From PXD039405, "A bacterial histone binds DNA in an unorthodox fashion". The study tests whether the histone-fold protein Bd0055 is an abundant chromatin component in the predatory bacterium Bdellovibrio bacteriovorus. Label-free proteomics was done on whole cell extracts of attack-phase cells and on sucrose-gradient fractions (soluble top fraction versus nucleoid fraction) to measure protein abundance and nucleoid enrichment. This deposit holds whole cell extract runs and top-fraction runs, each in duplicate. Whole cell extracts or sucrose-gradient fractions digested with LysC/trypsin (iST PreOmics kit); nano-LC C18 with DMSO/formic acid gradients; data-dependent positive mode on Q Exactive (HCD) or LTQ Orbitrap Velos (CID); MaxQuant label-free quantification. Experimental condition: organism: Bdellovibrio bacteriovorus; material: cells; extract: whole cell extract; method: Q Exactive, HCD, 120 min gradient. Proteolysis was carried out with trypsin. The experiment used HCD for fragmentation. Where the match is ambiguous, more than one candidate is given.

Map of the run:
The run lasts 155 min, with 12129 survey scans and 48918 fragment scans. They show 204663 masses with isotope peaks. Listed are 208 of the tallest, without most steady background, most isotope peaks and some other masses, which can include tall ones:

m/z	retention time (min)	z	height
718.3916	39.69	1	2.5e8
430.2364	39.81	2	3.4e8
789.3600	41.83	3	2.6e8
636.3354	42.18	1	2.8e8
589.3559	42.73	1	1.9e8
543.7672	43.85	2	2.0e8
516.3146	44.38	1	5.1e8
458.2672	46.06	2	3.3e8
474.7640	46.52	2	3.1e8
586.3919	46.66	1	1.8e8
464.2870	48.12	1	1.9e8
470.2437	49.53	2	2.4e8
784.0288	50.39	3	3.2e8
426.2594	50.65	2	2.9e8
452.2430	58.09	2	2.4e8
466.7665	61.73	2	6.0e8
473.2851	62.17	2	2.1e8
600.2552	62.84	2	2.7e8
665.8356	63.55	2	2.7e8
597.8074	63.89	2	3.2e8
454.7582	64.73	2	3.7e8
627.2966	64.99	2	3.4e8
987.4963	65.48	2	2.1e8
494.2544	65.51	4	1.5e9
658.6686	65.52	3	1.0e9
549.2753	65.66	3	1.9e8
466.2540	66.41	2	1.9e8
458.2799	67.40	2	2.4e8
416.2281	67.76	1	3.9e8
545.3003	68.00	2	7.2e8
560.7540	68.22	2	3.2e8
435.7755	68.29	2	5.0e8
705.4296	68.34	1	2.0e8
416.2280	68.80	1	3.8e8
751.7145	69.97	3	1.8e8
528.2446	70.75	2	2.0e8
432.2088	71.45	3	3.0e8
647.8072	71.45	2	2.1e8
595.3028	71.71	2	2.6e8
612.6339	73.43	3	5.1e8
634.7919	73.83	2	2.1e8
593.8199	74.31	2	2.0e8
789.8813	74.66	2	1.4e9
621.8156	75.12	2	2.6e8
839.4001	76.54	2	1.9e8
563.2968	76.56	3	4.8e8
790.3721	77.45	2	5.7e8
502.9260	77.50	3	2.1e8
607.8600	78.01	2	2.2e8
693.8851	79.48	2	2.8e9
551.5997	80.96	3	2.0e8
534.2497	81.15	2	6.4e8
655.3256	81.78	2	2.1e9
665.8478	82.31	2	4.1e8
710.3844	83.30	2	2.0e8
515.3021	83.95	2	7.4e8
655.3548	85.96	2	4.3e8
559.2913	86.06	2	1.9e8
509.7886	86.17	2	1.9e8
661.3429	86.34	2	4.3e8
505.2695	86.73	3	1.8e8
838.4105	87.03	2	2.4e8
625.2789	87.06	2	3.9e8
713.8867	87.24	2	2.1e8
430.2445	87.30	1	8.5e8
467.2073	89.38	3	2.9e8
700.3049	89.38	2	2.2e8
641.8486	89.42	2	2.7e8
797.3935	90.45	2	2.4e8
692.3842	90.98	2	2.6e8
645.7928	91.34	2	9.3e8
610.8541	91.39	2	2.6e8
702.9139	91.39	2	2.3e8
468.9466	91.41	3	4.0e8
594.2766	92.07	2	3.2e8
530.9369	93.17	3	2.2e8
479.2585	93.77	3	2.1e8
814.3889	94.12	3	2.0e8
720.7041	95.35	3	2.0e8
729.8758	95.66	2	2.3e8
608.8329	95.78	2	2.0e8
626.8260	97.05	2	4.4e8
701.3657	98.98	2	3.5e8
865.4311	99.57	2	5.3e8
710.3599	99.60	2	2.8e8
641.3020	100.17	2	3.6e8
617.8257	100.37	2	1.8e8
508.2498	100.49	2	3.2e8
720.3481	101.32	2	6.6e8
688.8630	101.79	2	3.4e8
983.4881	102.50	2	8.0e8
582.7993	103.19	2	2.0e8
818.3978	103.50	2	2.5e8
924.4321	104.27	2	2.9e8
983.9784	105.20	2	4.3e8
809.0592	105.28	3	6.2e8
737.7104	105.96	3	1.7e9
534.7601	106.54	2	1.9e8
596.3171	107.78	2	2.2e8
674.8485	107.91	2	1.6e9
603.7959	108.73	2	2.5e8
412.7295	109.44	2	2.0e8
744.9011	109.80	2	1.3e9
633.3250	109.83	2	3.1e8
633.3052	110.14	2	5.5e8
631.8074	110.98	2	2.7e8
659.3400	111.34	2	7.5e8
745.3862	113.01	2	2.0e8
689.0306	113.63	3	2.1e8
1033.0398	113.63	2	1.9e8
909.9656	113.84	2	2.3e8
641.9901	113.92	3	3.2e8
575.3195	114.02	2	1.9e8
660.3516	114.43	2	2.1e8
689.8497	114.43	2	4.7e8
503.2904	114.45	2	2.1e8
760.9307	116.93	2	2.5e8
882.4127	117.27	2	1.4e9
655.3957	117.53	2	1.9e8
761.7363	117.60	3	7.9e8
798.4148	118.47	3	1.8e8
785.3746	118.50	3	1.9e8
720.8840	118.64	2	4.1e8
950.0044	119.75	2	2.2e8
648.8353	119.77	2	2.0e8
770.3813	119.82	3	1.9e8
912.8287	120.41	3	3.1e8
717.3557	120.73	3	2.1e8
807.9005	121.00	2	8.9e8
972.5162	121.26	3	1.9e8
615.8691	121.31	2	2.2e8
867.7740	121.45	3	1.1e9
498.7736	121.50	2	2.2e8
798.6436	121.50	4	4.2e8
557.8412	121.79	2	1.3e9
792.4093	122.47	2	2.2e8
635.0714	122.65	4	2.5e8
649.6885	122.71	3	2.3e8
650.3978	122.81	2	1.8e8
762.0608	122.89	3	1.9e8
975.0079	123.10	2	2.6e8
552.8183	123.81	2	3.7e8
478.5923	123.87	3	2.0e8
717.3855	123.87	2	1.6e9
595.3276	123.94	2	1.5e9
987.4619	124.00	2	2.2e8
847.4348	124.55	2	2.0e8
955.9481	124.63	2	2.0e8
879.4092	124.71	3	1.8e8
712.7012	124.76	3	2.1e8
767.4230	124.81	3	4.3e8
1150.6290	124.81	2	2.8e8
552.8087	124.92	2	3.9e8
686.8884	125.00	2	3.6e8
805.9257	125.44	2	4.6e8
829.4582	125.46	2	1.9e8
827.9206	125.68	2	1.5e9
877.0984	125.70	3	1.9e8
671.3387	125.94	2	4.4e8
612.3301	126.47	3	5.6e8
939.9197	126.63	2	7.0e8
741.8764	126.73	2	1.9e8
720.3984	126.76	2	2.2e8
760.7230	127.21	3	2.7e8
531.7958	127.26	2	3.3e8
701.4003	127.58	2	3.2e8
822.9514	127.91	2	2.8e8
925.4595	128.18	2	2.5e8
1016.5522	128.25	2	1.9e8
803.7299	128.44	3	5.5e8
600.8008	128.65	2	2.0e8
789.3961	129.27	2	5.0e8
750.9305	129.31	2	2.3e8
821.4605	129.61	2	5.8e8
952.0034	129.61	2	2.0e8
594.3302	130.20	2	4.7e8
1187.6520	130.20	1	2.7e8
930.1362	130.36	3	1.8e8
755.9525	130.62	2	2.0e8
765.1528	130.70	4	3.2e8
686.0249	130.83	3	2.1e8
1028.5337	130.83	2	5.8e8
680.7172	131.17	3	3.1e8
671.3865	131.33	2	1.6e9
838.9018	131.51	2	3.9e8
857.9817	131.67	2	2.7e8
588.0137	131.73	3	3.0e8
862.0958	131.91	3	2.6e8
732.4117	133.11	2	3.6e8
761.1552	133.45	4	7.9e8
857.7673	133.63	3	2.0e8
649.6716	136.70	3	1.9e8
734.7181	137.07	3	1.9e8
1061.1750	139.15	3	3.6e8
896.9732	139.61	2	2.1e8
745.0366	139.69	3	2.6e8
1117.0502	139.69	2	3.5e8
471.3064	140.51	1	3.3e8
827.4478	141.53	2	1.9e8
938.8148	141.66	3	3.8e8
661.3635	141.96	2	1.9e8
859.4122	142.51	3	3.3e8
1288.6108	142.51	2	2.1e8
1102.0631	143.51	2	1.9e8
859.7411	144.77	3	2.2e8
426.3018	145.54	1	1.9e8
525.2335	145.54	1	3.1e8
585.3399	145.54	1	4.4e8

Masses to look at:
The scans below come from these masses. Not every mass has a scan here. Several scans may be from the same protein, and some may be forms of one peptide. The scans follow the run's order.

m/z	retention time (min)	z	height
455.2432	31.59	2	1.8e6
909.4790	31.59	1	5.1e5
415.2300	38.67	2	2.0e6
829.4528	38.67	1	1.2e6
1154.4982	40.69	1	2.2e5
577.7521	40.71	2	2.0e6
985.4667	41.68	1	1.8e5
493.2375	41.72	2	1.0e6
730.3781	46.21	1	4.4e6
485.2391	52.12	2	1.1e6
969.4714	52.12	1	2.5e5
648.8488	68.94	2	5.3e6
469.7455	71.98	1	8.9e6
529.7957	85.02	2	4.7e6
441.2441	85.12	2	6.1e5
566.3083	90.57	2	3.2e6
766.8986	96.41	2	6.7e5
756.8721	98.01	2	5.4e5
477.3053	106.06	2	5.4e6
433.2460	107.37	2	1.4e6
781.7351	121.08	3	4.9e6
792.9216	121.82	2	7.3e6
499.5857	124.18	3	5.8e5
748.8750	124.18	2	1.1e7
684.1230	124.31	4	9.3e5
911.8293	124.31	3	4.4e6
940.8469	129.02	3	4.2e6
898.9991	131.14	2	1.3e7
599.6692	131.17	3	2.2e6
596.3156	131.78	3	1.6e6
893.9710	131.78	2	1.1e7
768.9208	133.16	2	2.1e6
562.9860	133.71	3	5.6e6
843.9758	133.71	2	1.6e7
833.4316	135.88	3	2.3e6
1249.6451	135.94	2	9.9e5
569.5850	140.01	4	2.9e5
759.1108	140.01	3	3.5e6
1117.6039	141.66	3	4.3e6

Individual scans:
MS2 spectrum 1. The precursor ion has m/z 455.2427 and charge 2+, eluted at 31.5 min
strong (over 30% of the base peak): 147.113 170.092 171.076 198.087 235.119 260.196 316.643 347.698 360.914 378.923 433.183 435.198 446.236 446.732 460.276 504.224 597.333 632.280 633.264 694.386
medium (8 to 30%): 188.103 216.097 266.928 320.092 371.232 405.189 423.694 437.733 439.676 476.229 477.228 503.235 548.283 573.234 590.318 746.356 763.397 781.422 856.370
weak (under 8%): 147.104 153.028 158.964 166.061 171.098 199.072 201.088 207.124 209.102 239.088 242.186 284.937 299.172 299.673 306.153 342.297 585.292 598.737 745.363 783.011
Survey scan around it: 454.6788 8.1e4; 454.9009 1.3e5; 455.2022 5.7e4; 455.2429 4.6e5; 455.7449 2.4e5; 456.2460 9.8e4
Fragment assignments:
| m/z | ion |
|---|---|
| 147.113 | y1 |
| 188.103 | a2 |
| 198.087 | b2-H2O |
| 199.072 | b2-NH3 |
| 201.088 | internal AE |
| 207.124 | internal PH-CO |
| 209.102 | internal HA |
| 216.097 | b2 |
| 235.119 | internal PH |
| 242.186 | y2-H2O |
| 260.196 | y2 |
| 299.172 | y5 2+ |
| 306.153 | internal PHA |
| 316.643 | b6-H2O 2+ |
| 347.698 | y6 2+ |
| 371.232 | y3-H2O |
| 433.183 | b4-NH3 |
| 435.198 | internal PHAE |
| 446.236 | precursor-H2O 2+ |
| 446.732 | precursor-NH3 2+ |
| 460.276 | y4 |
| 503.235 | b5-H2O |
| 504.224 | b5-NH3 |
| 548.283 | internal PHAEL |
| 597.333 | y5 |
| 632.280 | b6-H2O |
| 633.264 | b6-NH3 |
| 694.386 | y6 |
| 745.363 | b7-H2O |
| 781.422 | y7 |
Peptide call: QSPHAELK
P(correct): 0.99
Protein: Uncharacterized protein (Bd3119, Q6MIN4)

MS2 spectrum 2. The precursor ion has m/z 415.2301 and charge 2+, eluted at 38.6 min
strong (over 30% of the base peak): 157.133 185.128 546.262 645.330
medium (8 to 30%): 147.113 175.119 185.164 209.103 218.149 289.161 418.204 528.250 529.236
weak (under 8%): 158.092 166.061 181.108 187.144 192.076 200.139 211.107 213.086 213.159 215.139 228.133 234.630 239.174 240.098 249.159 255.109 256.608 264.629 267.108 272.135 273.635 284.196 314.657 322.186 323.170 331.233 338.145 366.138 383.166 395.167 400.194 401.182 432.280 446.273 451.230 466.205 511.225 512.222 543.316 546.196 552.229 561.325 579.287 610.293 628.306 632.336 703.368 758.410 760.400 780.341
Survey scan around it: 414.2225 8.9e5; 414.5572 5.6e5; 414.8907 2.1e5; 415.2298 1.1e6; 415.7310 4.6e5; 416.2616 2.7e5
Fragment assignments:
| m/z | ion |
|---|---|
| 157.133 | a2 |
| 158.092 | y1-NH3 |
| 175.119 | y1 |
| 185.128 | b2 |
| 185.164 | internal LV-CO |
| 200.139 | internal VQ-CO |
| 213.159 | internal LV |
| 228.133 | internal VQ |
| 264.629 | y4-H2O 2+ |
| 272.135 | y2-NH3 |
| 273.635 | y4 2+ |
| 284.196 | b3 |
| 289.161 | y2 |
| 314.657 | y5-NH3 2+ |
| 323.170 | y5 2+ |
| 400.194 | y3-H2O |
| 401.182 | y3-NH3 |
| 418.204 | y3 |
| 528.250 | y4-H2O |
| 529.236 | y4-NH3 |
| 546.262 | y4 |
| 628.306 | y5-NH3 |
| 645.330 | y5 |
| 758.410 | y6 |
Peptide call: ALVQENR
P(correct): 0.99
Protein: Uncharacterized protein (Bd3119, Q6MIN4)

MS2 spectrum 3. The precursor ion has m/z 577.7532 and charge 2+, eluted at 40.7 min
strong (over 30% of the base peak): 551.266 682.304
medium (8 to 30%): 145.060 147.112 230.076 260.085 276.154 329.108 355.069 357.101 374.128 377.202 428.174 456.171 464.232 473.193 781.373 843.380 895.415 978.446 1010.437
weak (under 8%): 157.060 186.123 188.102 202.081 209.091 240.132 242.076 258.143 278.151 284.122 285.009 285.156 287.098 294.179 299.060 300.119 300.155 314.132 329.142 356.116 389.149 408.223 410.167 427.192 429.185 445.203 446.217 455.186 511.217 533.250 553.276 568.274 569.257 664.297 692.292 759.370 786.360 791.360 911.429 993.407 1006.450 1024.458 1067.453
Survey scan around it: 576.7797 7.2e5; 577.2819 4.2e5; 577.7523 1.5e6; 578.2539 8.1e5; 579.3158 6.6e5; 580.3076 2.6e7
Fragment assignments:
| m/z | ion |
|---|---|
| 145.060 | b2 |
| 147.112 | y1 |
| 202.081 | internal DN-CO |
| 230.076 | internal DN |
| 242.076 | b3-H2O |
| 258.143 | y2-H2O |
| 260.085 | b3 |
| 276.154 | y2 |
| 287.098 | internal GDN |
| 329.142 | internal DNV |
| 356.116 | b4-H2O |
| 357.101 | b4-NH3 |
| 374.128 | b4 |
| 377.202 | y3 |
| 445.203 | a5 |
| 446.217 | y4-H2O |
| 455.186 | b5-H2O |
| 456.171 | b5-NH3 |
| 464.232 | y4 |
| 473.193 | b5 |
| 533.250 | y5-H2O |
| 551.266 | y5 |
| 664.297 | y6-H2O |
| 682.304 | y6 |
| 781.373 | y7 |
| 895.415 | y8 |
| 993.407 | y9-NH3 |
| 1010.437 | y9 |
| 1067.453 | y10 |
Peptide call: SGDNVMSSTEK
P(correct): 0.99
Protein: Uncharacterized protein (Bd3119, Q6MIN4)

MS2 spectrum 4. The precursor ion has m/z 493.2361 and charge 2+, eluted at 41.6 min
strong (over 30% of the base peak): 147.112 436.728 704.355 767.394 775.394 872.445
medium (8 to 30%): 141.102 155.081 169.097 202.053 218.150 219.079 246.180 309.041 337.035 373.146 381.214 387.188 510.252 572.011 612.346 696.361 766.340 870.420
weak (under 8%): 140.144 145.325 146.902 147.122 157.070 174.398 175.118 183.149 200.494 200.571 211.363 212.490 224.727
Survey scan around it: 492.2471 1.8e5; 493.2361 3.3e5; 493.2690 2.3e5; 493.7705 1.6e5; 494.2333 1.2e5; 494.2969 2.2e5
Fragment assignments:
| m/z | ion |
|---|---|
| 147.112 | y1 |
| 155.081 | b2-CH4SO |
| 218.150 | y2 |
| 219.079 | b2 |
| 381.214 | y3 |
| 387.188 | internal ASVE |
| 510.252 | y4 |
| 696.361 | y6 |
| 767.394 | y7 |
Peptide call: AM[+15.9949]ASVEYAK
P(correct): 0.99
Protein: Uncharacterized protein (Bd3119, Q6MIN4)

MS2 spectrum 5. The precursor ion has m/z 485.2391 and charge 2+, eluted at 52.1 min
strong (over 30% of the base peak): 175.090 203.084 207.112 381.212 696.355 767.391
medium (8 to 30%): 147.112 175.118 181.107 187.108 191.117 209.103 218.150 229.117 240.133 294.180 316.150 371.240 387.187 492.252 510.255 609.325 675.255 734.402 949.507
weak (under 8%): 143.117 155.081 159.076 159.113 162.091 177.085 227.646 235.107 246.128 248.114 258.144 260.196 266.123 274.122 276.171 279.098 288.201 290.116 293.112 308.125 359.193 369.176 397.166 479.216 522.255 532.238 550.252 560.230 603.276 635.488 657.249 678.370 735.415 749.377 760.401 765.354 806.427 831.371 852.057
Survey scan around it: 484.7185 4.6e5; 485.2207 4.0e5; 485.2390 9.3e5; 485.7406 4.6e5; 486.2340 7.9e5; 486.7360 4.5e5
Relative to scan 4, the neutral mass is about 15.99 Da lighter. Recurring here: that scan's y1, y2, y3, y4, y6 and y7. Moved by the same mass: scan 4's b2 to 203.084.
Fragment assignments:
| m/z | ion |
|---|---|
| 147.112 | y1 |
| 159.076 | internal AS |
| 159.113 | internal SV-CO |
| 175.090 | a2 |
| 187.108 | internal SV |
| 203.084 | b2 |
| 207.112 | internal YA-CO |
| 218.150 | y2 |
| 229.117 | internal VE |
| 235.107 | internal YA |
| 240.133 | internal ASV-H2O |
| 246.128 | a3 |
| 258.144 | internal ASV |
| 274.122 | b3 |
| 290.116 | internal MAS |
| 293.112 | internal EY |
| 316.150 | internal SVE |
| 381.212 | y3 |
| 387.187 | internal ASVE |
| 479.216 | internal SVEY |
| 510.255 | y4 |
| 609.325 | y5 |
| 696.355 | y6 |
| 749.377 | y7-H2O |
| 767.391 | y7 |
Peptide call: AMASVEYAK
P(correct): 0.99
Protein: Uncharacterized protein (Bd3119, Q6MIN4)
Likely interfering peptide: HAGMYDFK (2+), giving b2 209.103, b3 266.123, y2 294.180, b4 397.166, b5 560.230, b6 675.255, y7 831.371

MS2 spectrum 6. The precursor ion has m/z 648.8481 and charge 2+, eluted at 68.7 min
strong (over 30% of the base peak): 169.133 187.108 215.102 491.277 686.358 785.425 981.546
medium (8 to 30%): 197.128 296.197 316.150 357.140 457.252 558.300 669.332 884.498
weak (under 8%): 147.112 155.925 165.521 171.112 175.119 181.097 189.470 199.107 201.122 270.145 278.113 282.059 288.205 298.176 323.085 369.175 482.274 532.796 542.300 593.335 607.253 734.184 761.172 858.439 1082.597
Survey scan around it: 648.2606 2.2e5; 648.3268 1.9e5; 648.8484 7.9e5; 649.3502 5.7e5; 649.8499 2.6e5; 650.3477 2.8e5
Fragment assignments:
| m/z | ion |
|---|---|
| 169.133 | internal PV-CO |
| 171.112 | internal TP-CO |
| 175.119 | y1 |
| 181.097 | internal TP-H2O |
| 187.108 | a2 |
| 197.128 | internal PV |
| 199.107 | internal TP |
| 201.122 | internal VT |
| 215.102 | b2 |
| 270.145 | internal TPA |
| 296.197 | internal PVV |
| 298.176 | internal VTP |
| 316.150 | b3 |
| 457.252 | y4 |
| 482.274 | y9-H2O 2+ |
| 491.277 | y9 2+ |
| 532.796 | y10-H2O 2+ |
| 558.300 | y5 |
| 593.335 | b6-H2O |
| 669.332 | y6-NH3 |
| 686.358 | y6 |
| 785.425 | y7 |
| 884.498 | y8 |
| 981.546 | y9 |
| 1082.597 | y10 |
Peptide call: DVTPVVQTPANR
P(correct): 0.99
Protein: Uncharacterized protein (Bd3119, Q6MIN4)

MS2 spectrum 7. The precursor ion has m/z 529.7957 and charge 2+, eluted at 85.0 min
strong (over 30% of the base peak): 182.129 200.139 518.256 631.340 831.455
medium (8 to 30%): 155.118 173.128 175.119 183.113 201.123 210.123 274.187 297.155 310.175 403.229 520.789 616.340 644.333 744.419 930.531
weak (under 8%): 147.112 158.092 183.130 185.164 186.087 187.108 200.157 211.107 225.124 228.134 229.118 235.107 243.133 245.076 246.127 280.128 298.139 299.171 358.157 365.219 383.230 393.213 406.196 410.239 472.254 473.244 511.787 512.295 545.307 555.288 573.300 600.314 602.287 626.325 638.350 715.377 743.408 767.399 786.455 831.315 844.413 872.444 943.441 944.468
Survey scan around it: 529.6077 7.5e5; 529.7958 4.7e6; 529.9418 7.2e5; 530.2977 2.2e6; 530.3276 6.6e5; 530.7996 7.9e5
Fragment assignments:
| m/z | ion |
|---|---|
| 158.092 | y1-NH3 |
| 173.128 | internal SI-CO |
| 175.119 | y1 |
| 183.113 | internal SI-H2O |
| 187.108 | internal VS |
| 200.139 | a2 |
| 201.123 | internal SI |
| 210.123 | b2-H2O |
| 211.107 | b2-NH3 |
| 228.134 | b2 |
| 229.118 | internal ID |
| 245.076 | internal DE |
| 274.187 | y2 |
| 297.155 | b3-H2O |
| 298.139 | b3-NH3 |
| 358.157 | internal IDE |
| 403.229 | y3 |
| 410.239 | b4-H2O |
| 518.256 | y4 |
| 520.789 | precursor-H2O 2+ |
| 631.340 | y5 |
| 638.350 | b6-H2O |
| 744.419 | y6 |
| 767.399 | b7-H2O |
| 831.455 | y7 |
| 930.531 | y8 |
Peptide call: QVSIIDEVR
P(correct): 0.99
Protein: Uncharacterized protein (Bd3119, Q6MIN4)
Likely interfering peptide: SRIDTAVELEYYK (3+), giving y1 147.112, y2 310.175, b4 472.254, b5 573.300, b6 644.333, b7 743.408, y6 844.413, b8 872.444

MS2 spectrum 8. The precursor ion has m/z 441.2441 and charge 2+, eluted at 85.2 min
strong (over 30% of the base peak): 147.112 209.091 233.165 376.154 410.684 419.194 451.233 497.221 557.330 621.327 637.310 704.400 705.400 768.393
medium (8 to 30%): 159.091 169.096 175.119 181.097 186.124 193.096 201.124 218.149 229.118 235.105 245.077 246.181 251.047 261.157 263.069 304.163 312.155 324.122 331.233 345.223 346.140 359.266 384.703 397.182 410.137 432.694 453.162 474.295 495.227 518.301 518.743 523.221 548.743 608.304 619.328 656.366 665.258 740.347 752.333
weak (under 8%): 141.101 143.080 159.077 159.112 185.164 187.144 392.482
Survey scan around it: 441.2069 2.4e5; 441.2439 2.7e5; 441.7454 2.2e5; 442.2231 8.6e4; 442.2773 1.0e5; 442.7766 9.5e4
Fragment assignments:
| m/z | ion |
|---|---|
| 147.112 | y1 |
| 233.165 | a2 |
| 246.181 | y2 |
| 261.157 | b2 |
| 359.266 | y3 |
| 376.154 | internal M[+15.9949]DI |
| 384.703 | y6 2+ |
| 410.137 | internal FM[+15.9949]D |
| 474.295 | y4 |
| 495.227 | a4 |
| 523.221 | b4 |
| 557.330 | y5-CH4SO |
| 621.327 | y5 |
| 704.400 | y6-CH4SO |
| 768.393 | y6 |
Peptide call: LFM[+15.9949]DIVK
P(correct): 0.99
Protein: Uncharacterized protein (Bd3119, Q6MIN4)

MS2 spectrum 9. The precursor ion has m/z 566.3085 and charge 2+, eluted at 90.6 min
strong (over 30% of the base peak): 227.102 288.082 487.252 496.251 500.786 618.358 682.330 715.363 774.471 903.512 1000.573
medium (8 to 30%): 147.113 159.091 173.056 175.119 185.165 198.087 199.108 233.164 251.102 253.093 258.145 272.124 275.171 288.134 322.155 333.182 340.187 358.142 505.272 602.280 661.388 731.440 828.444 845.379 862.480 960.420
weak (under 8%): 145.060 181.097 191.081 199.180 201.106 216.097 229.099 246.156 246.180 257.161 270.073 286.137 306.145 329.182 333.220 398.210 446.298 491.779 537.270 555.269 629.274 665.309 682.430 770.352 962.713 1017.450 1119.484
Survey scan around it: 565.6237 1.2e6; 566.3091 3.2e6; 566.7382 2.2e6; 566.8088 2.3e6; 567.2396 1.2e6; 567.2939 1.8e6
Fragment assignments:
| m/z | ion |
|---|---|
| 147.113 | y1 |
| 201.106 | a2 |
| 229.099 | b2 |
| 246.180 | y2 |
| 329.182 | internal LSQ |
| 340.187 | internal PEL |
| 358.142 | b3 |
| 446.298 | y4 |
| 491.779 | y9-H2O 2+ |
| 500.786 | y9 2+ |
| 661.388 | y6 |
| 774.471 | y7 |
| 903.512 | y8 |
| 1000.573 | y9 |
Peptide call: MPELSQISVK
P(correct): 0.99
Protein: Uncharacterized protein (Bd3119, Q6MIN4)
Likely interfering peptide: GTFIIDPDQK (2+), giving y2 275.171, b3 306.145, y4 487.252, y5 602.280, y6 715.363, y7 828.444

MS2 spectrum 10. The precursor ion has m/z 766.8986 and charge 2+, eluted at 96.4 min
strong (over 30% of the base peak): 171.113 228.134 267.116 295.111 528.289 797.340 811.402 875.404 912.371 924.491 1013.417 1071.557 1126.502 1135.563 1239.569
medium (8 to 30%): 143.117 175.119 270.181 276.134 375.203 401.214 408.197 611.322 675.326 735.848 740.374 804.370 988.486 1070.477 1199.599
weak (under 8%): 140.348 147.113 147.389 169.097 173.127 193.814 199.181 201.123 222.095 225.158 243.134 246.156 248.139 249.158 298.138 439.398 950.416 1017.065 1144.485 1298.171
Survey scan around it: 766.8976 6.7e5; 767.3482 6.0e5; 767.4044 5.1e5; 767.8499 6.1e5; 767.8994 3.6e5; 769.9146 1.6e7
Fragment assignments:
| m/z | ion |
|---|---|
| 143.117 | a2 |
| 171.113 | b2 |
| 175.119 | y1 |
| 246.156 | y2 |
| 270.181 | b3 |
| 375.203 | internal VQF |
| 528.289 | y5 |
| 611.322 | y6-CH4SO |
| 675.326 | y6 |
| 804.370 | y7 |
| 811.402 | y8-CH4SO |
| 875.404 | y8 |
| 924.491 | y9-CH4SO |
| 988.486 | y9 |
| 1071.557 | y10-CH4SO |
| 1135.563 | y10 |
Peptide call: AVVQFLAEM[+15.9949]PGQAR
P(correct): 0.99
Protein: Uncharacterized protein (Bd3119, Q6MIN4)
Likely interfering peptide: MYILTDEENSYR (2+), giving b2 295.111, b3 408.197, y6 797.340, y7 912.371, y8 1013.417, y9 1126.502

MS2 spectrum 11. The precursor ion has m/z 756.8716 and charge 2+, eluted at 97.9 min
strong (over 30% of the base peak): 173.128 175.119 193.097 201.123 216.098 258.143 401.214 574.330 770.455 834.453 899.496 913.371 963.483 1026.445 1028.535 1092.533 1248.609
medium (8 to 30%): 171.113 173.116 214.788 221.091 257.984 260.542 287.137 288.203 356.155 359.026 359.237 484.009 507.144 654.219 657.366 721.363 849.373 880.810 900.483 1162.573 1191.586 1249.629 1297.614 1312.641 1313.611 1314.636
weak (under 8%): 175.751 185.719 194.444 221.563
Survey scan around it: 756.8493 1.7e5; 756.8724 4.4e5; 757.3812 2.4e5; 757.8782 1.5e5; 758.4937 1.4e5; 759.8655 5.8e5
Fragment assignments:
| m/z | ion |
|---|---|
| 171.113 | internal LG |
| 173.128 | a2 |
| 175.119 | y1 |
| 193.097 | internal GY-CO |
| 201.123 | b2 |
| 221.091 | internal GY |
| 258.143 | b3 |
| 288.203 | y2 |
| 359.237 | y3 |
| 574.330 | y5 |
| 657.366 | y6-CH4SO |
| 721.363 | y6 |
| 770.455 | y7-CH4SO |
| 834.453 | y7 |
| 899.496 | y8-CH4SO |
| 963.483 | y8 |
| 1026.445 | b9 |
| 1028.535 | y9-CH4SO |
| 1092.533 | y9 |
| 1312.641 | y11 |
Peptide call: SLGYEELM[+15.9949]SQALR
P(correct): 0.99
Protein: Uncharacterized protein (Bd3119, Q6MIN4)
Likely interfering peptide: SQASLLSM[+15.9949]YDPER (2+), giving b2 216.098, b3 287.137, y3 401.214, y7 913.371, y11 1297.614

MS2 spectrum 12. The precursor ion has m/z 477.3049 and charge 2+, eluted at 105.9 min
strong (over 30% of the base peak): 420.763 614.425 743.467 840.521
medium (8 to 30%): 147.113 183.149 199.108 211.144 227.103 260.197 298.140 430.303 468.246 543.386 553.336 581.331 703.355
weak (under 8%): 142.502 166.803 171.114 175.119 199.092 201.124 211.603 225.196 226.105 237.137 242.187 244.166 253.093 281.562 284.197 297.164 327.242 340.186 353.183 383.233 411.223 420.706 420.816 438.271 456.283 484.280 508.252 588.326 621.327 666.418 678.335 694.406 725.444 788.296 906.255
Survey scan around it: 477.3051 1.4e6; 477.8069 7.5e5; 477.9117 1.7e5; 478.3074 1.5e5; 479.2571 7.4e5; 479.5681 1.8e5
Fragment assignments:
| m/z | ion |
|---|---|
| 147.113 | y1 |
| 171.114 | internal LG |
| 183.149 | a2 |
| 199.108 | internal PE-CO |
| 211.144 | b2 |
| 227.103 | internal PE |
| 242.187 | y2-H2O |
| 260.197 | y2 |
| 284.197 | internal LGI |
| 298.140 | internal PEA |
| 340.186 | b3 |
| 411.223 | b4 |
| 420.763 | y8 2+ |
| 430.303 | y4 |
| 468.246 | internal PEALG |
| 543.386 | y5 |
| 553.336 | a6 |
| 581.331 | b6 |
| 614.425 | y6 |
| 743.467 | y7 |
| 840.521 | y8 |
Peptide call: LPEALGILK
P(correct): 0.99
Protein: Uncharacterized protein (Bd3119, Q6MIN4)

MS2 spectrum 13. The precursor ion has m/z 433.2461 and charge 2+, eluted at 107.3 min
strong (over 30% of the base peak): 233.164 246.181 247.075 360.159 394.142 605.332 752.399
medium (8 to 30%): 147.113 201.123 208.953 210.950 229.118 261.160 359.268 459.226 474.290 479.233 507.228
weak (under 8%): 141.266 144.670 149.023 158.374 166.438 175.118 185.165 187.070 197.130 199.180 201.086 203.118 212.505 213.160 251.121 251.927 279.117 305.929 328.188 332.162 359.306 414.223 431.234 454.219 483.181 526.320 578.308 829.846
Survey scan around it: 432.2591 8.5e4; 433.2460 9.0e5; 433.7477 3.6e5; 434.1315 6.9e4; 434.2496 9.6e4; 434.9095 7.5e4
Against scan 8, the neutral mass is about 16.00 Da lighter. The peaks in common include scan 8's b2, y1, y2, y3 and y4. Moved by the same mass: scan 8's b4 to 507.228, y5 to 605.332, y6 to 752.399.
Fragment assignments:
| m/z | ion |
|---|---|
| 147.113 | y1 |
| 185.165 | internal IV-CO |
| 201.123 | internal DI-CO |
| 213.160 | internal IV |
| 229.118 | internal DI |
| 233.164 | a2 |
| 246.181 | y2 |
| 247.075 | internal MD |
| 251.121 | internal FM-CO |
| 261.160 | b2 |
| 279.117 | internal FM |
| 328.188 | internal DIV |
| 359.268 | y3 |
| 360.159 | internal MDI |
| 394.142 | internal FMD |
| 459.226 | internal MDIV |
| 474.290 | y4 |
| 479.233 | a4 |
| 507.228 | b4 |
| 605.332 | y5 |
| 752.399 | y6 |
Peptide call: LFMDIVK
P(correct): 0.99
Protein: Uncharacterized protein (Bd3119, Q6MIN4)

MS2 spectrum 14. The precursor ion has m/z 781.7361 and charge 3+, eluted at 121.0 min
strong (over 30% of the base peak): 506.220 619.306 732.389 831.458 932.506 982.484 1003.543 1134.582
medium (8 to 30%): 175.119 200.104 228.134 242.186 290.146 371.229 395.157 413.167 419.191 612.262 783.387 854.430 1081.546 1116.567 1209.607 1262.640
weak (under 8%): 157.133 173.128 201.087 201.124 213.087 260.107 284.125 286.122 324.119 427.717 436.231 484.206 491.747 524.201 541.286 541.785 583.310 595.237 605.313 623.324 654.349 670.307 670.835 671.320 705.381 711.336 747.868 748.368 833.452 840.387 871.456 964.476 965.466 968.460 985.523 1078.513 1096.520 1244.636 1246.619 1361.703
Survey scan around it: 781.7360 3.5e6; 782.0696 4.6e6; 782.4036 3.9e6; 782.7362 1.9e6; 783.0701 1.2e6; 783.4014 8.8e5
Fragment assignments:
| m/z | ion |
|---|---|
| 173.128 | internal TV-CO |
| 175.119 | y1 |
| 200.104 | internal AQ |
| 201.087 | internal AE |
| 201.124 | internal TV |
| 213.087 | internal PD |
| 228.134 | internal QV |
| 242.186 | b2 |
| 260.107 | internal QM |
| 284.125 | internal PDA |
| 290.146 | y2 |
| 371.229 | b3 |
| 413.167 | internal EPDA |
| 419.191 | y3 |
| 427.717 | b8 2+ |
| 484.206 | internal PDAEA |
| 491.747 | b9 2+ |
| 506.220 | y4 |
| 541.286 | b10 2+ |
| 541.785 | b10 2+ isotope |
| 583.310 | b5 |
| 605.313 | b11 2+ |
| 612.262 | internal PDAEAQ |
| 619.306 | y5 |
| 654.349 | b6 |
| 670.835 | b12 2+ |
| 732.389 | y6 |
| 747.868 | b14-H2O 2+ |
| 748.368 | b14-H2O 2+ isotope |
| 783.387 | b7 |
| 831.458 | y7 |
| 854.430 | b8 |
| 932.506 | y8 |
| 964.476 | b9-H2O |
| 965.466 | b9-NH3 |
| 982.484 | b9 |
| 985.523 | y9-H2O |
| 1003.543 | y9 |
| 1081.546 | b10 |
| 1116.567 | y10-H2O |
| 1134.582 | y10 |
| 1209.607 | b11 |
| 1244.636 | y11-H2O |
| 1262.640 | y11 |
| 1361.703 | y12 |
Peptide call: LKEPDAEAQVQMATVLISEDR
P(correct): 0.99
Protein: Uncharacterized protein (Bd3119, Q6MIN4)

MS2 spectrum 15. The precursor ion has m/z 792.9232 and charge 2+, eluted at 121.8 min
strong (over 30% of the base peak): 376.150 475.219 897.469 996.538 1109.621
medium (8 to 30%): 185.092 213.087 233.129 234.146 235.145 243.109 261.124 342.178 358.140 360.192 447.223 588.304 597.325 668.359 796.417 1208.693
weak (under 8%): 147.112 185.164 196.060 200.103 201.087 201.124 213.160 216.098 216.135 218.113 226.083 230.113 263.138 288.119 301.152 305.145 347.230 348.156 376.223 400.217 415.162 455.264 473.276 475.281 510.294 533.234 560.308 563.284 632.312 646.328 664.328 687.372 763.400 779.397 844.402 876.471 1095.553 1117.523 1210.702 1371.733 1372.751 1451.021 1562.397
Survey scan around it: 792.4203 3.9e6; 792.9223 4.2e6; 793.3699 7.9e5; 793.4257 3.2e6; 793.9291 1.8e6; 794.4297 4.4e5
Fragment assignments:
| m/z | ion |
|---|---|
| 147.112 | y1 |
| 185.092 | a2 |
| 185.164 | internal VL-CO |
| 200.103 | internal QA |
| 201.124 | internal VT |
| 213.087 | b2 |
| 213.160 | internal VL |
| 216.135 | y2-H2O |
| 230.113 | internal TQ |
| 233.129 | internal PY-CO |
| 234.146 | y2 |
| 235.145 | internal YV-CO |
| 261.124 | internal PY |
| 263.138 | internal YV |
| 301.152 | internal TQA |
| 347.230 | y3 |
| 348.156 | a3 |
| 358.140 | b3-H2O |
| 360.192 | internal PYV |
| 376.150 | b3 |
| 376.223 | internal YVL |
| 400.217 | internal VTQA |
| 447.223 | a4 |
| 473.276 | internal PYVL |
| 475.219 | b4 |
| 510.294 | y4 |
| 560.308 | a5 |
| 588.304 | b5 |
| 597.325 | y5 |
| 668.359 | y6 |
| 687.372 | b6 |
| 779.397 | y7-NH3 |
| 796.417 | y7 |
| 897.469 | y8 |
| 996.538 | y9 |
| 1109.621 | y10 |
| 1208.693 | y11 |
Peptide call: DPYVLVTQASYLSK at M+1
P(correct): 0.99
Protein: Uncharacterized protein (Bd3119, Q6MIN4)

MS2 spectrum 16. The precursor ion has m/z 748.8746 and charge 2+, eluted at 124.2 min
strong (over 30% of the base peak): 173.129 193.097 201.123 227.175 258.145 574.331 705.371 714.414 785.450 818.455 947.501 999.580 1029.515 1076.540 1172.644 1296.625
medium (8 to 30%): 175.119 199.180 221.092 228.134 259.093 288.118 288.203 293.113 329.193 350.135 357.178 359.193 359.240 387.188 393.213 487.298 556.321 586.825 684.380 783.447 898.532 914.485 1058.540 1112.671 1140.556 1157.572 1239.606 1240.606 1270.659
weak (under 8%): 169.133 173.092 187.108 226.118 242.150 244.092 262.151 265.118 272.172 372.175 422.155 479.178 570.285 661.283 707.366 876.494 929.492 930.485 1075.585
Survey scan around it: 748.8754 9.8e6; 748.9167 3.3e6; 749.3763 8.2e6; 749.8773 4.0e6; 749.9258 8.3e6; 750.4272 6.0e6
Relative to scan 11, this peptide measures about 15.99 Da lighter. The peaks in common include that scan's b2, b3, y1, y2, y3 and y5. Moved by the same mass: scan 11's y6 to 705.371, y7 to 818.455, y8 to 947.501, y9 to 1076.540, y11 to 1296.625.
Fragment assignments:
| m/z | ion |
|---|---|
| 173.129 | a2 |
| 175.119 | y1 |
| 193.097 | internal GY-CO |
| 201.123 | b2 |
| 221.092 | internal GY |
| 258.145 | b3 |
| 259.093 | internal EE |
| 265.118 | internal YE-CO |
| 288.203 | y2 |
| 293.113 | internal YE |
| 350.135 | internal GYE |
| 359.240 | y3 |
| 372.175 | internal EEL |
| 422.155 | internal YEE |
| 479.178 | internal GYEE |
| 487.298 | y4 |
| 556.321 | y5-H2O |
| 574.331 | y5 |
| 661.283 | b6-H2O |
| 705.371 | y6 |
| 818.455 | y7 |
| 929.492 | y8-H2O |
| 947.501 | y8 |
| 1076.540 | y9 |
| 1239.606 | y10 |
| 1240.606 | y10 isotope |
| 1296.625 | y11 |
Peptide call: SLGYEELMSQALR
P(correct): 0.99
Protein: Uncharacterized protein (Bd3119, Q6MIN4)

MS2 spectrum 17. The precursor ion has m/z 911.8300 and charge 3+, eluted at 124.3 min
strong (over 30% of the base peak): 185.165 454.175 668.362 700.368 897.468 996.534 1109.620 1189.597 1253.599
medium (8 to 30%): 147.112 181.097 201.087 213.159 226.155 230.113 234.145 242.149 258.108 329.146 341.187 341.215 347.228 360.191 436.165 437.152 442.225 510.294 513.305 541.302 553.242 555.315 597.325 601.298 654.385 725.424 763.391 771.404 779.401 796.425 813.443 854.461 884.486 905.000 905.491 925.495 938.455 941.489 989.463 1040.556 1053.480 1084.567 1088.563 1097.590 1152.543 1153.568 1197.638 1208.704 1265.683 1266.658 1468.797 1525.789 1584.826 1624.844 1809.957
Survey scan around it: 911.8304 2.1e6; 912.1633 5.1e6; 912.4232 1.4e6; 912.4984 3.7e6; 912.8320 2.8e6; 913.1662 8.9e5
Fragment assignments:
| m/z | ion |
|---|---|
| 147.112 | y1 |
| 185.165 | a2 |
| 201.087 | internal EA |
| 213.159 | b2 |
| 226.155 | internal PK |
| 230.113 | internal TQ |
| 234.145 | y2 |
| 242.149 | internal LQ |
| 258.108 | internal QE |
| 329.146 | internal QEA |
| 341.215 | b3 |
| 347.228 | y3 |
| 360.191 | internal PYV |
| 510.294 | y4 |
| 513.305 | a5 |
| 541.302 | b5 |
| 555.315 | y10 2+ |
| 597.325 | y5 |
| 601.298 | internal PKDPY |
| 654.385 | b6 |
| 668.362 | y6 |
| 700.368 | internal PKDPYV |
| 725.424 | b7 |
| 763.391 | b14 2+ |
| 779.401 | y7-NH3 |
| 796.425 | y7 |
| 854.461 | b8 |
| 897.468 | y8 |
| 905.000 | y16 2+ |
| 925.495 | b9 |
| 996.534 | y9 |
| 1040.556 | y19 2+ |
| 1088.563 | y20-NH3 2+ |
| 1109.620 | y10 |
| 1208.704 | y11 |
| 1265.683 | b12 |
| 1468.797 | y13 |
| 1525.789 | b14 |
| 1624.844 | b15 |
Peptide call: VLQEALAEAPKDPYVLVTQASYLSK
P(correct): 0.99
Protein: Uncharacterized protein (Bd3119, Q6MIN4)

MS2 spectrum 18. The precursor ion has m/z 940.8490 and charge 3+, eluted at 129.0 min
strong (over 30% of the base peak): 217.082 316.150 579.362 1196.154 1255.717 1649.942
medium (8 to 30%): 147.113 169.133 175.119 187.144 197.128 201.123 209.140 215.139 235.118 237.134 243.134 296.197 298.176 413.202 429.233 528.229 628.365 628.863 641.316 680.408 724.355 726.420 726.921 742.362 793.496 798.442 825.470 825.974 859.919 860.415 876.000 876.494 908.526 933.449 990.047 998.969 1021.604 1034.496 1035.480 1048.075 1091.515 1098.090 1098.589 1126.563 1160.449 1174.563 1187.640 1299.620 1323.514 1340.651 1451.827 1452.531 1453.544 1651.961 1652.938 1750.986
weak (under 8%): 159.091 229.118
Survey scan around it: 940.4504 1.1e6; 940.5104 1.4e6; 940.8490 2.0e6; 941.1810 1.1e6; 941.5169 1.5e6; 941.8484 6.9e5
Fragment assignments:
| m/z | ion |
|---|---|
| 169.133 | internal PV-CO |
| 175.119 | y1 |
| 187.144 | internal LT-CO |
| 197.128 | internal PV |
| 201.123 | internal VT |
| 215.139 | internal LT |
| 217.082 | b2 |
| 229.118 | internal DL |
| 235.118 | internal PH |
| 298.176 | internal PVT |
| 316.150 | b3 |
| 413.202 | internal PVTD |
| 429.233 | b4 |
| 528.229 | internal PVTDD |
| 579.362 | y5 |
| 628.365 | y11 2+ |
| 628.863 | y11 2+ isotope |
| 641.316 | internal PVTDDL |
| 680.408 | y6 |
| 726.420 | y13 2+ |
| 726.921 | y13 2+ isotope |
| 793.496 | y7 |
| 825.470 | y15 2+ |
| 825.974 | y15 2+ isotope |
| 876.000 | y16 2+ |
| 876.494 | y16 2+ isotope |
| 908.526 | y8 |
| 990.047 | y18 2+ |
| 1021.604 | y9 |
| 1098.090 | y20 2+ |
| 1098.589 | y20 2+ isotope |
| 1187.640 | y22-NH3 2+ |
| 1196.154 | y22 2+ |
| 1255.717 | y11 |
| 1451.827 | y13 |
| 1649.942 | y15 |
| 1750.986 | y16 |
Peptide call: TDVLPVTDDLTPTPVPHLDLTPPPIR at M+1
P(correct): 0.99
Protein: Uncharacterized protein (Bd3119, Q6MIN4)

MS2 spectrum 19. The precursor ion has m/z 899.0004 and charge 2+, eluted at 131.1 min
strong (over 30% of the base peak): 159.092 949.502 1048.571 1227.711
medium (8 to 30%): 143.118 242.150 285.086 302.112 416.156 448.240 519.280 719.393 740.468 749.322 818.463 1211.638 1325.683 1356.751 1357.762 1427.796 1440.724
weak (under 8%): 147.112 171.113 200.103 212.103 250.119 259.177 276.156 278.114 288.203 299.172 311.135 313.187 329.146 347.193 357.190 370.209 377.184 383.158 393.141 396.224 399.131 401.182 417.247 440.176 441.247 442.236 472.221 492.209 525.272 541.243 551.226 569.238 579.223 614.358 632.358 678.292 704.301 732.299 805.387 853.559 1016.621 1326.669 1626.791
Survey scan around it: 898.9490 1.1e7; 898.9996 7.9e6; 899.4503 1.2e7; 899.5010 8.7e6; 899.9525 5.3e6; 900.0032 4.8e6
Fragment assignments:
| m/z | ion |
|---|---|
| 242.150 | b3 |
| 288.203 | y2 |
| 299.172 | internal GLQ |
| 311.135 | internal QAE-H2O |
| 313.187 | internal LQA |
| 329.146 | internal QAE |
| 370.209 | b4 |
| 417.247 | y3 |
| 441.247 | b5 |
| 614.358 | y10 2+ |
| 740.468 | y6 |
| 853.559 | y7 |
| 1016.621 | y8 |
| 1227.711 | y10 |
| 1356.751 | y11 |
| 1357.762 | y11 isotope |
| 1427.796 | y12 |
Peptide call: AGLQAEPNYLPLLELR
P(correct): 0.99
Protein: Uncharacterized protein (Bd3119, Q6MIN4)

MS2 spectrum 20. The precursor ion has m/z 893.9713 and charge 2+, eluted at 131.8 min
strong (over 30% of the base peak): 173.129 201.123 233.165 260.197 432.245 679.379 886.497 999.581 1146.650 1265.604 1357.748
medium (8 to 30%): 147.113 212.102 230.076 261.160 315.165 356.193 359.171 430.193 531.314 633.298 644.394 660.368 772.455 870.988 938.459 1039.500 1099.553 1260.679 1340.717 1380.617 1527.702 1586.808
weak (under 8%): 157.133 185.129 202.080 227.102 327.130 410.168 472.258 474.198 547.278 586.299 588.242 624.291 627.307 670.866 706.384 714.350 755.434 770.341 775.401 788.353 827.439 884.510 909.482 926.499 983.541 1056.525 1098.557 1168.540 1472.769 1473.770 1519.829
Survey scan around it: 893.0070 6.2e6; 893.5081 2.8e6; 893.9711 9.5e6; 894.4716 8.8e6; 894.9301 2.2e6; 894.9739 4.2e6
Fragment assignments:
| m/z | ion |
|---|---|
| 147.113 | y1 |
| 173.129 | a2 |
| 201.123 | b2 |
| 202.080 | internal ND-CO |
| 212.102 | internal PN |
| 230.076 | internal ND |
| 260.197 | y2 |
| 315.165 | b3 |
| 327.130 | internal NDP |
| 356.193 | internal LNQ |
| 359.171 | internal PNF |
| 430.193 | b4 |
| 432.245 | y4 |
| 472.258 | internal PNFL |
| 474.198 | internal DPNF |
| 531.314 | y5 |
| 586.299 | internal PNFLN |
| 644.394 | y6 |
| 670.866 | y12-NH3 2+ |
| 679.379 | y12 2+ |
| 755.434 | y7-NH3 |
| 770.341 | b7-H2O |
| 772.455 | y7 |
| 788.353 | b7 |
| 886.497 | y8 |
| 999.581 | y9 |
| 1146.650 | y10 |
| 1260.679 | y11 |
| 1340.717 | y12-NH3 |
| 1357.748 | y12 |
| 1472.769 | y13 |
| 1473.770 | y13 isotope |
| 1586.808 | y14 |
Peptide call: TVNDPNFLNQLVGDIK
P(correct): 0.99
Protein: Uncharacterized protein (Bd3119, Q6MIN4)
Likely interfering peptide: LFFDPETYDLSEVGR (2+), giving b2 261.160, y6 660.368, y8 938.459, y9 1039.500, y10 1168.540, y11 1265.604, y12 1380.617, y13 1527.702

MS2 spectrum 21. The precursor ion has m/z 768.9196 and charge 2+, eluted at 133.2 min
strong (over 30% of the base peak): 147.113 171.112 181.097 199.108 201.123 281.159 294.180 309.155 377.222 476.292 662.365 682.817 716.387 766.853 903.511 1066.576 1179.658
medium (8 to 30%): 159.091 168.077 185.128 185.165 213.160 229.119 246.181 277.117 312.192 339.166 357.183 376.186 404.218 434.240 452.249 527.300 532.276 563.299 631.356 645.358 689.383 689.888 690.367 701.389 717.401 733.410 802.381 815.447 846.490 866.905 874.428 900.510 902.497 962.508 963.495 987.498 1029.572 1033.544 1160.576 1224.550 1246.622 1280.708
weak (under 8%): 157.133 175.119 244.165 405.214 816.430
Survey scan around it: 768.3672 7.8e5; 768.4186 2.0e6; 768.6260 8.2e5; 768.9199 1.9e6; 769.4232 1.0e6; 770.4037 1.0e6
Fragment assignments:
| m/z | ion |
|---|---|
| 147.113 | y1 |
| 159.091 | immonium W |
| 246.181 | y2 |
| 294.180 | internal PTL-H2O |
| 312.192 | internal PTL |
| 339.166 | b4-H2O |
| 377.222 | y3 |
| 405.214 | internal YGLA |
| 452.249 | b5-H2O |
| 476.292 | y4 |
| 532.276 | internal PTLYG |
| 645.358 | internal PTLYGL |
| 662.365 | y5 |
| 689.383 | y12 2+ |
| 689.888 | y12 2+ isotope |
| 716.387 | y6-NH3 |
| 733.410 | y6 |
| 846.490 | y7 |
| 903.511 | y8 |
| 1066.576 | y9 |
| 1179.658 | y10 |
| 1280.708 | y11 |
Peptide call: SAPTLYGLAWVMVK at M+1
P(correct): 0.99
Protein: Uncharacterized protein (Bd3119, Q6MIN4)

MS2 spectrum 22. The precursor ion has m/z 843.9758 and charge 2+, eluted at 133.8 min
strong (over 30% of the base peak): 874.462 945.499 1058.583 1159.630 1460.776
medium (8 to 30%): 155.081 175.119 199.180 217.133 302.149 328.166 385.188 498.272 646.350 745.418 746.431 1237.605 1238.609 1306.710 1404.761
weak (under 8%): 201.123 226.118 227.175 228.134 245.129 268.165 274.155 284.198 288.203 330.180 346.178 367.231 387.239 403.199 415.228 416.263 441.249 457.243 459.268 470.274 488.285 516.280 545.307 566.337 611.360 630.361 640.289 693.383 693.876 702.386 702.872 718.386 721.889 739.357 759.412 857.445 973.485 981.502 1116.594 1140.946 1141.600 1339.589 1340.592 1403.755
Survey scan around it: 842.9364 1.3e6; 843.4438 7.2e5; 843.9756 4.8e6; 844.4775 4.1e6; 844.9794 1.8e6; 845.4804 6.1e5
Fragment assignments:
| m/z | ion |
|---|---|
| 155.081 | internal GP |
| 175.119 | y1 |
| 199.180 | a2 |
| 201.123 | internal VT |
| 217.133 | internal PF-CO |
| 227.175 | b2 |
| 245.129 | internal PF |
| 268.165 | internal LGP |
| 284.198 | b3 |
| 288.203 | y2 |
| 302.149 | internal GPF |
| 328.166 | internal PFT-H2O |
| 346.178 | internal PFT |
| 403.199 | internal GPFT |
| 416.263 | y3 |
| 545.307 | y4 |
| 611.360 | b6-H2O |
| 646.350 | y5 |
| 693.383 | y12-H2O 2+ |
| 702.386 | y12 2+ |
| 721.889 | y13-H2O 2+ |
| 745.418 | y6 |
| 857.445 | y7-NH3 |
| 874.462 | y7 |
| 945.499 | y8 |
| 1058.583 | y9 |
| 1159.630 | y10 |
| 1306.710 | y11 |
| 1403.755 | y12 |
| 1404.761 | y12 isotope |
| 1460.776 | y13 |
Peptide call: ILGPFTLAEVTEQLR
P(correct): 0.99
Protein: Uncharacterized protein (Bd3119, Q6MIN4)

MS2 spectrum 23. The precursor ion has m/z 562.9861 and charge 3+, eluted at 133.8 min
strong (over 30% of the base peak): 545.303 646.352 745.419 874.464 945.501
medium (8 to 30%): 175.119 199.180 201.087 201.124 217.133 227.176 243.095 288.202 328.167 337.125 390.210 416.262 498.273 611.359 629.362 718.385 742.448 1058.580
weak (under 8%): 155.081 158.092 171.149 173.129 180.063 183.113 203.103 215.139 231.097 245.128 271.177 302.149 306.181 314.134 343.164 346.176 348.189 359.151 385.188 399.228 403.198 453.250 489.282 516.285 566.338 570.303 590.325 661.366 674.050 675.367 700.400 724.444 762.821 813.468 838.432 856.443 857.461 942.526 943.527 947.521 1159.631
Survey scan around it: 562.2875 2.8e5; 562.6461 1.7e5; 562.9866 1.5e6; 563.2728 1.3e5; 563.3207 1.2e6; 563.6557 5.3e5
The same neutral mass as scan 22, in a different charge state and at about the same time. Recurring here: that scan's y3, y4, y5, y6, y7, y8, y9 and y10.
Fragment assignments:
| m/z | ion |
|---|---|
| 155.081 | internal GP |
| 158.092 | y1-NH3 |
| 173.129 | internal VT-CO |
| 175.119 | y1 |
| 183.113 | internal VT-H2O |
| 199.180 | a2 |
| 201.087 | internal AE |
| 201.124 | internal VT |
| 203.103 | internal TE-CO |
| 215.139 | internal TL |
| 217.133 | internal PF-CO |
| 227.176 | b2 |
| 231.097 | internal TE |
| 245.128 | internal PF |
| 271.177 | y2-NH3 |
| 288.202 | y2 |
| 302.149 | internal GPF |
| 328.167 | internal PFT-H2O |
| 346.176 | internal PFT |
| 403.198 | internal GPFT |
| 416.262 | y3 |
| 545.303 | y4 |
| 611.359 | b6-H2O |
| 629.362 | b6 |
| 646.352 | y5 |
| 724.444 | b7-H2O |
| 742.448 | b7 |
| 745.419 | y6 |
| 856.443 | y7-H2O |
| 874.464 | y7 |
| 942.526 | b9 |
| 943.527 | b9 isotope |
| 945.501 | y8 |
| 1058.580 | y9 |
| 1159.631 | y10 |
Peptide call: ILGPFTLAEVTEQLR
P(correct): 0.99
Protein: Uncharacterized protein (Bd3119, Q6MIN4)

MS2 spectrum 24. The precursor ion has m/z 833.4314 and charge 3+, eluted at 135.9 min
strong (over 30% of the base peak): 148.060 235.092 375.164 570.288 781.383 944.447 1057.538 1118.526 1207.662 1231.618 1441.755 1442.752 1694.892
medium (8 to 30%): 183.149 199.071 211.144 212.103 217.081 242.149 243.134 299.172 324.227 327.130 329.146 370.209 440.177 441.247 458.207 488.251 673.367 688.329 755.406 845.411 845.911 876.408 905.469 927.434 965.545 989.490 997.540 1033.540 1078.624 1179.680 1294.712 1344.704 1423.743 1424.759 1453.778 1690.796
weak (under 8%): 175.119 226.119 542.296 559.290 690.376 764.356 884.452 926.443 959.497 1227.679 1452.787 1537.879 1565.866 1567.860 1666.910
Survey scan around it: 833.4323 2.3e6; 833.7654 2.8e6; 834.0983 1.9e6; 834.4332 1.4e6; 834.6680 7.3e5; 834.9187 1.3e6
Compared with scan 19, the neutral mass is about 701.29 Da heavier. Recurring here: that scan's b3, b4 and b5. Shifted by that mass: scan 19's y2 to 989.490 (y8 here), y3 to 1118.526 (y9 here), y6 to 1441.755 (y12 here).
Fragment assignments:
| m/z | ion |
|---|---|
| 148.060 | y1 |
| 183.149 | internal LP-CO |
| 211.144 | internal LP |
| 212.103 | internal PN |
| 217.081 | y2-H2O |
| 235.092 | y2 |
| 242.149 | b3 |
| 243.134 | internal LE |
| 299.172 | internal GLQ |
| 324.227 | internal LPL |
| 329.146 | internal QAE |
| 370.209 | b4 |
| 375.164 | internal PNY |
| 441.247 | b5 |
| 488.251 | internal PNYL |
| 542.296 | a6 |
| 570.288 | b6 |
| 764.356 | b8-NH3 |
| 781.383 | b8 |
| 876.408 | y7 |
| 926.443 | b9-H2O |
| 944.447 | b9 |
| 989.490 | y8 |
| 1057.538 | b10 |
| 1118.526 | y9 |
| 1231.618 | y10 |
| 1344.704 | y11 |
| 1423.743 | y12-H2O |
| 1441.755 | y12 |
| 1442.752 | y12 isotope |
Peptide call: AGLQAEPNYLPLLELRDQLESE
P(correct): 0.99
Protein: Uncharacterized protein (Bd3119, Q6MIN4)

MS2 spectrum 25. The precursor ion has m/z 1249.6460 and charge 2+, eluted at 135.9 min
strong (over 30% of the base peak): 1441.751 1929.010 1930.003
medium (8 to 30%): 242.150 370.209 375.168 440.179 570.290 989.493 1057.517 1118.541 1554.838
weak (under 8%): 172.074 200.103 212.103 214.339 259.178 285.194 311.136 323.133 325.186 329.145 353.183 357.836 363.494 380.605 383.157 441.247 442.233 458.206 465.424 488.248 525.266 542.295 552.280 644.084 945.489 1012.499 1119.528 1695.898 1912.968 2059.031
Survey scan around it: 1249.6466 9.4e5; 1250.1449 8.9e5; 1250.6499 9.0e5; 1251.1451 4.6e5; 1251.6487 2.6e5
The same neutral mass as scan 24, in a different charge state and at about the same time. Shared peaks include that scan's b3, b4, b5, b6, b10, y8, y9 and y12.
Fragment assignments:
| m/z | ion |
|---|---|
| 200.103 | internal QA |
| 212.103 | internal PN |
| 242.150 | b3 |
| 311.136 | internal QAE-H2O |
| 329.145 | internal QAE |
| 353.183 | b4-NH3 |
| 370.209 | b4 |
| 375.168 | internal PNY |
| 441.247 | b5 |
| 442.233 | internal LQAE |
| 488.248 | internal PNYL |
| 542.295 | a6 |
| 552.280 | b6-H2O |
| 570.290 | b6 |
| 989.493 | y8 |
| 1057.517 | b10 |
| 1118.541 | y9 |
| 1441.751 | y12 |
| 1554.838 | y13 |
| 1929.010 | y16 |
| 1930.003 | y16 isotope |
Peptide call: AGLQAEPNYLPLLELRDQLESE
P(correct): 0.90
Protein: Uncharacterized protein (Bd3119, Q6MIN4)

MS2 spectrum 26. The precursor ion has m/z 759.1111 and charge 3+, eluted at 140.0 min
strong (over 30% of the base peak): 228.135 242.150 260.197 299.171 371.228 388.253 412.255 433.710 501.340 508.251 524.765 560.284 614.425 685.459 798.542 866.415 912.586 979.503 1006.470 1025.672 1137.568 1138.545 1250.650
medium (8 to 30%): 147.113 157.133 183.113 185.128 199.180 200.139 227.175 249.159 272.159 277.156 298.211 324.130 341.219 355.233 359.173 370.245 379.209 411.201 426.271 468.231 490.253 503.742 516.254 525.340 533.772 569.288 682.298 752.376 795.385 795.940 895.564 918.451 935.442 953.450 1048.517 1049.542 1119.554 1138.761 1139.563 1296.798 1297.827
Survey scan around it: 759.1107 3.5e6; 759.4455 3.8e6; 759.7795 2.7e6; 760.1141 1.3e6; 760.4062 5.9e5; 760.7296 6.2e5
Fragment assignments:
| m/z | ion |
|---|---|
| 147.113 | y1 |
| 157.133 | a2 |
| 185.128 | b2 |
| 199.180 | internal LL-CO |
| 200.139 | internal NI-CO |
| 227.175 | internal LL |
| 228.135 | internal NI |
| 242.150 | b3 |
| 260.197 | y2 |
| 272.159 | internal ISA |
| 298.211 | internal ALL |
| 299.171 | internal NLA |
| 324.130 | internal GHE |
| 341.219 | internal LLN |
| 355.233 | internal IIQ |
| 359.173 | internal PFN |
| 370.245 | y3-H2O |
| 371.228 | y3-NH3 |
| 379.209 | b4 |
| 388.253 | y3 |
| 412.255 | internal ALLN |
| 426.271 | internal AIIQ |
| 433.710 | b8 2+ |
| 490.253 | b9 2+ |
| 501.340 | y4 |
| 508.251 | b5 |
| 524.765 | b10-H2O 2+ |
| 533.772 | b10 2+ |
| 560.284 | b11-H2O 2+ |
| 569.288 | b11 2+ |
| 614.425 | y5 |
| 685.459 | y6 |
| 752.376 | b7 |
| 795.940 | b15 2+ |
| 798.542 | y7 |
| 866.415 | b8 |
| 895.564 | y8-NH3 |
| 912.586 | y8 |
| 979.503 | b9 |
| 1025.672 | y9 |
| 1048.517 | b10-H2O |
| 1119.554 | b11-H2O |
| 1137.568 | b11 |
| 1138.761 | y10 |
| 1250.650 | b12 |
Peptide call: AIGHEPFNISALLNLAIIQLK
P(correct): 0.99
Protein: Uncharacterized protein (Bd3119, Q6MIN4)

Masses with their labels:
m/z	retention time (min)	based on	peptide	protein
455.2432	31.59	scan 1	QSPHAELK	Uncharacterized protein (Q6MIN4)
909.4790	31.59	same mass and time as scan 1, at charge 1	QSPHAELK	Uncharacterized protein (Q6MIN4)
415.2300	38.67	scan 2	ALVQENR	Uncharacterized protein (Q6MIN4)
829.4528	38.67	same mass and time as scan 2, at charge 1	ALVQENR	Uncharacterized protein (Q6MIN4)
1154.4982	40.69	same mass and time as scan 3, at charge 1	SGDNVMSSTEK	Uncharacterized protein (Q6MIN4)
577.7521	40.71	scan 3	SGDNVMSSTEK	Uncharacterized protein (Q6MIN4)
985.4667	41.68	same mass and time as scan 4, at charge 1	AM[+15.9949]ASVEYAK	Uncharacterized protein (Q6MIN4)
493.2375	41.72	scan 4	AM[+15.9949]ASVEYAK	Uncharacterized protein (Q6MIN4)
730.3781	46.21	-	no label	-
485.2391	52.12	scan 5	AMASVEYAK	Uncharacterized protein (Q6MIN4)
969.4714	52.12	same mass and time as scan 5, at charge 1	AMASVEYAK	Uncharacterized protein (Q6MIN4)
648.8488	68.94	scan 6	DVTPVVQTPANR	Uncharacterized protein (Q6MIN4)
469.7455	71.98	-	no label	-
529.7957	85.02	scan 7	QVSIIDEVR	Uncharacterized protein (Q6MIN4)
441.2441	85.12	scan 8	LFM[+15.9949]DIVK	Uncharacterized protein (Q6MIN4)
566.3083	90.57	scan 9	MPELSQISVK	Uncharacterized protein (Q6MIN4)
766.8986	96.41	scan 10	AVVQFLAEM[+15.9949]PGQAR	Uncharacterized protein (Q6MIN4)
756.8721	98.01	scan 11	SLGYEELM[+15.9949]SQALR	Uncharacterized protein (Q6MIN4)
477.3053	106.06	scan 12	LPEALGILK	Uncharacterized protein (Q6MIN4)
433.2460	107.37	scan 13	LFMDIVK	Uncharacterized protein (Q6MIN4)
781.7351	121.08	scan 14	LKEPDAEAQVQMATVLISEDR	Uncharacterized protein (Q6MIN4)
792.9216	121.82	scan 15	DPYVLVTQASYLSK at M+1	Uncharacterized protein (Q6MIN4)
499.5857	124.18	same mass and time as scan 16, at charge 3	SLGYEELMSQALR	Uncharacterized protein (Q6MIN4)
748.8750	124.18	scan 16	SLGYEELMSQALR	Uncharacterized protein (Q6MIN4)
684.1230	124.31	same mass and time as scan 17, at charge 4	VLQEALAEAPKDPYVLVTQASYLSK	Uncharacterized protein (Q6MIN4)
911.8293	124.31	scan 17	VLQEALAEAPKDPYVLVTQASYLSK	Uncharacterized protein (Q6MIN4)
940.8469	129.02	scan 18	TDVLPVTDDLTPTPVPHLDLTPPPIR at M+1	Uncharacterized protein (Q6MIN4)
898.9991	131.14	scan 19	AGLQAEPNYLPLLELR	Uncharacterized protein (Q6MIN4)
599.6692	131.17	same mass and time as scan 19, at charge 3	AGLQAEPNYLPLLELR	Uncharacterized protein (Q6MIN4)
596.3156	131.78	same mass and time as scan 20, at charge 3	TVNDPNFLNQLVGDIK	Uncharacterized protein (Q6MIN4)
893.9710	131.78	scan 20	TVNDPNFLNQLVGDIK	Uncharacterized protein (Q6MIN4)
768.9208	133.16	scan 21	SAPTLYGLAWVMVK at M+1	Uncharacterized protein (Q6MIN4)
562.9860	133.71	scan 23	ILGPFTLAEVTEQLR	Uncharacterized protein (Q6MIN4)
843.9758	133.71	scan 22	ILGPFTLAEVTEQLR	Uncharacterized protein (Q6MIN4)
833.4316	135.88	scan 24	AGLQAEPNYLPLLELRDQLESE	Uncharacterized protein (Q6MIN4)
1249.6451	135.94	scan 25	AGLQAEPNYLPLLELRDQLESE	Uncharacterized protein (Q6MIN4)
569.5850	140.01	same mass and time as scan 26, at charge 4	AIGHEPFNISALLNLAIIQLK	Uncharacterized protein (Q6MIN4)
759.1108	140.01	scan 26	AIGHEPFNISALLNLAIIQLK	Uncharacterized protein (Q6MIN4)
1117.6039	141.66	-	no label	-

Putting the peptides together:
- Scans 1, 2, 3, 4, 5, 6, 7, 8, 9, 10, 11, 12, 13, 14, 15, 16, 17, 18, 19, 20, 21, 22, 23, 24, 25 and 26: 21 peptides of Uncharacterized protein (Bd3119, Q6MIN4). These scans cover residues 2-12, 22-36, 39-47, 61-67, 93-118, 122-133, 190-202, 222-242, 254-260, 292-312, 341-365, 398-411, 440-447, 466-490, 494-512, 543-556 and 569-590 of its 590 residues.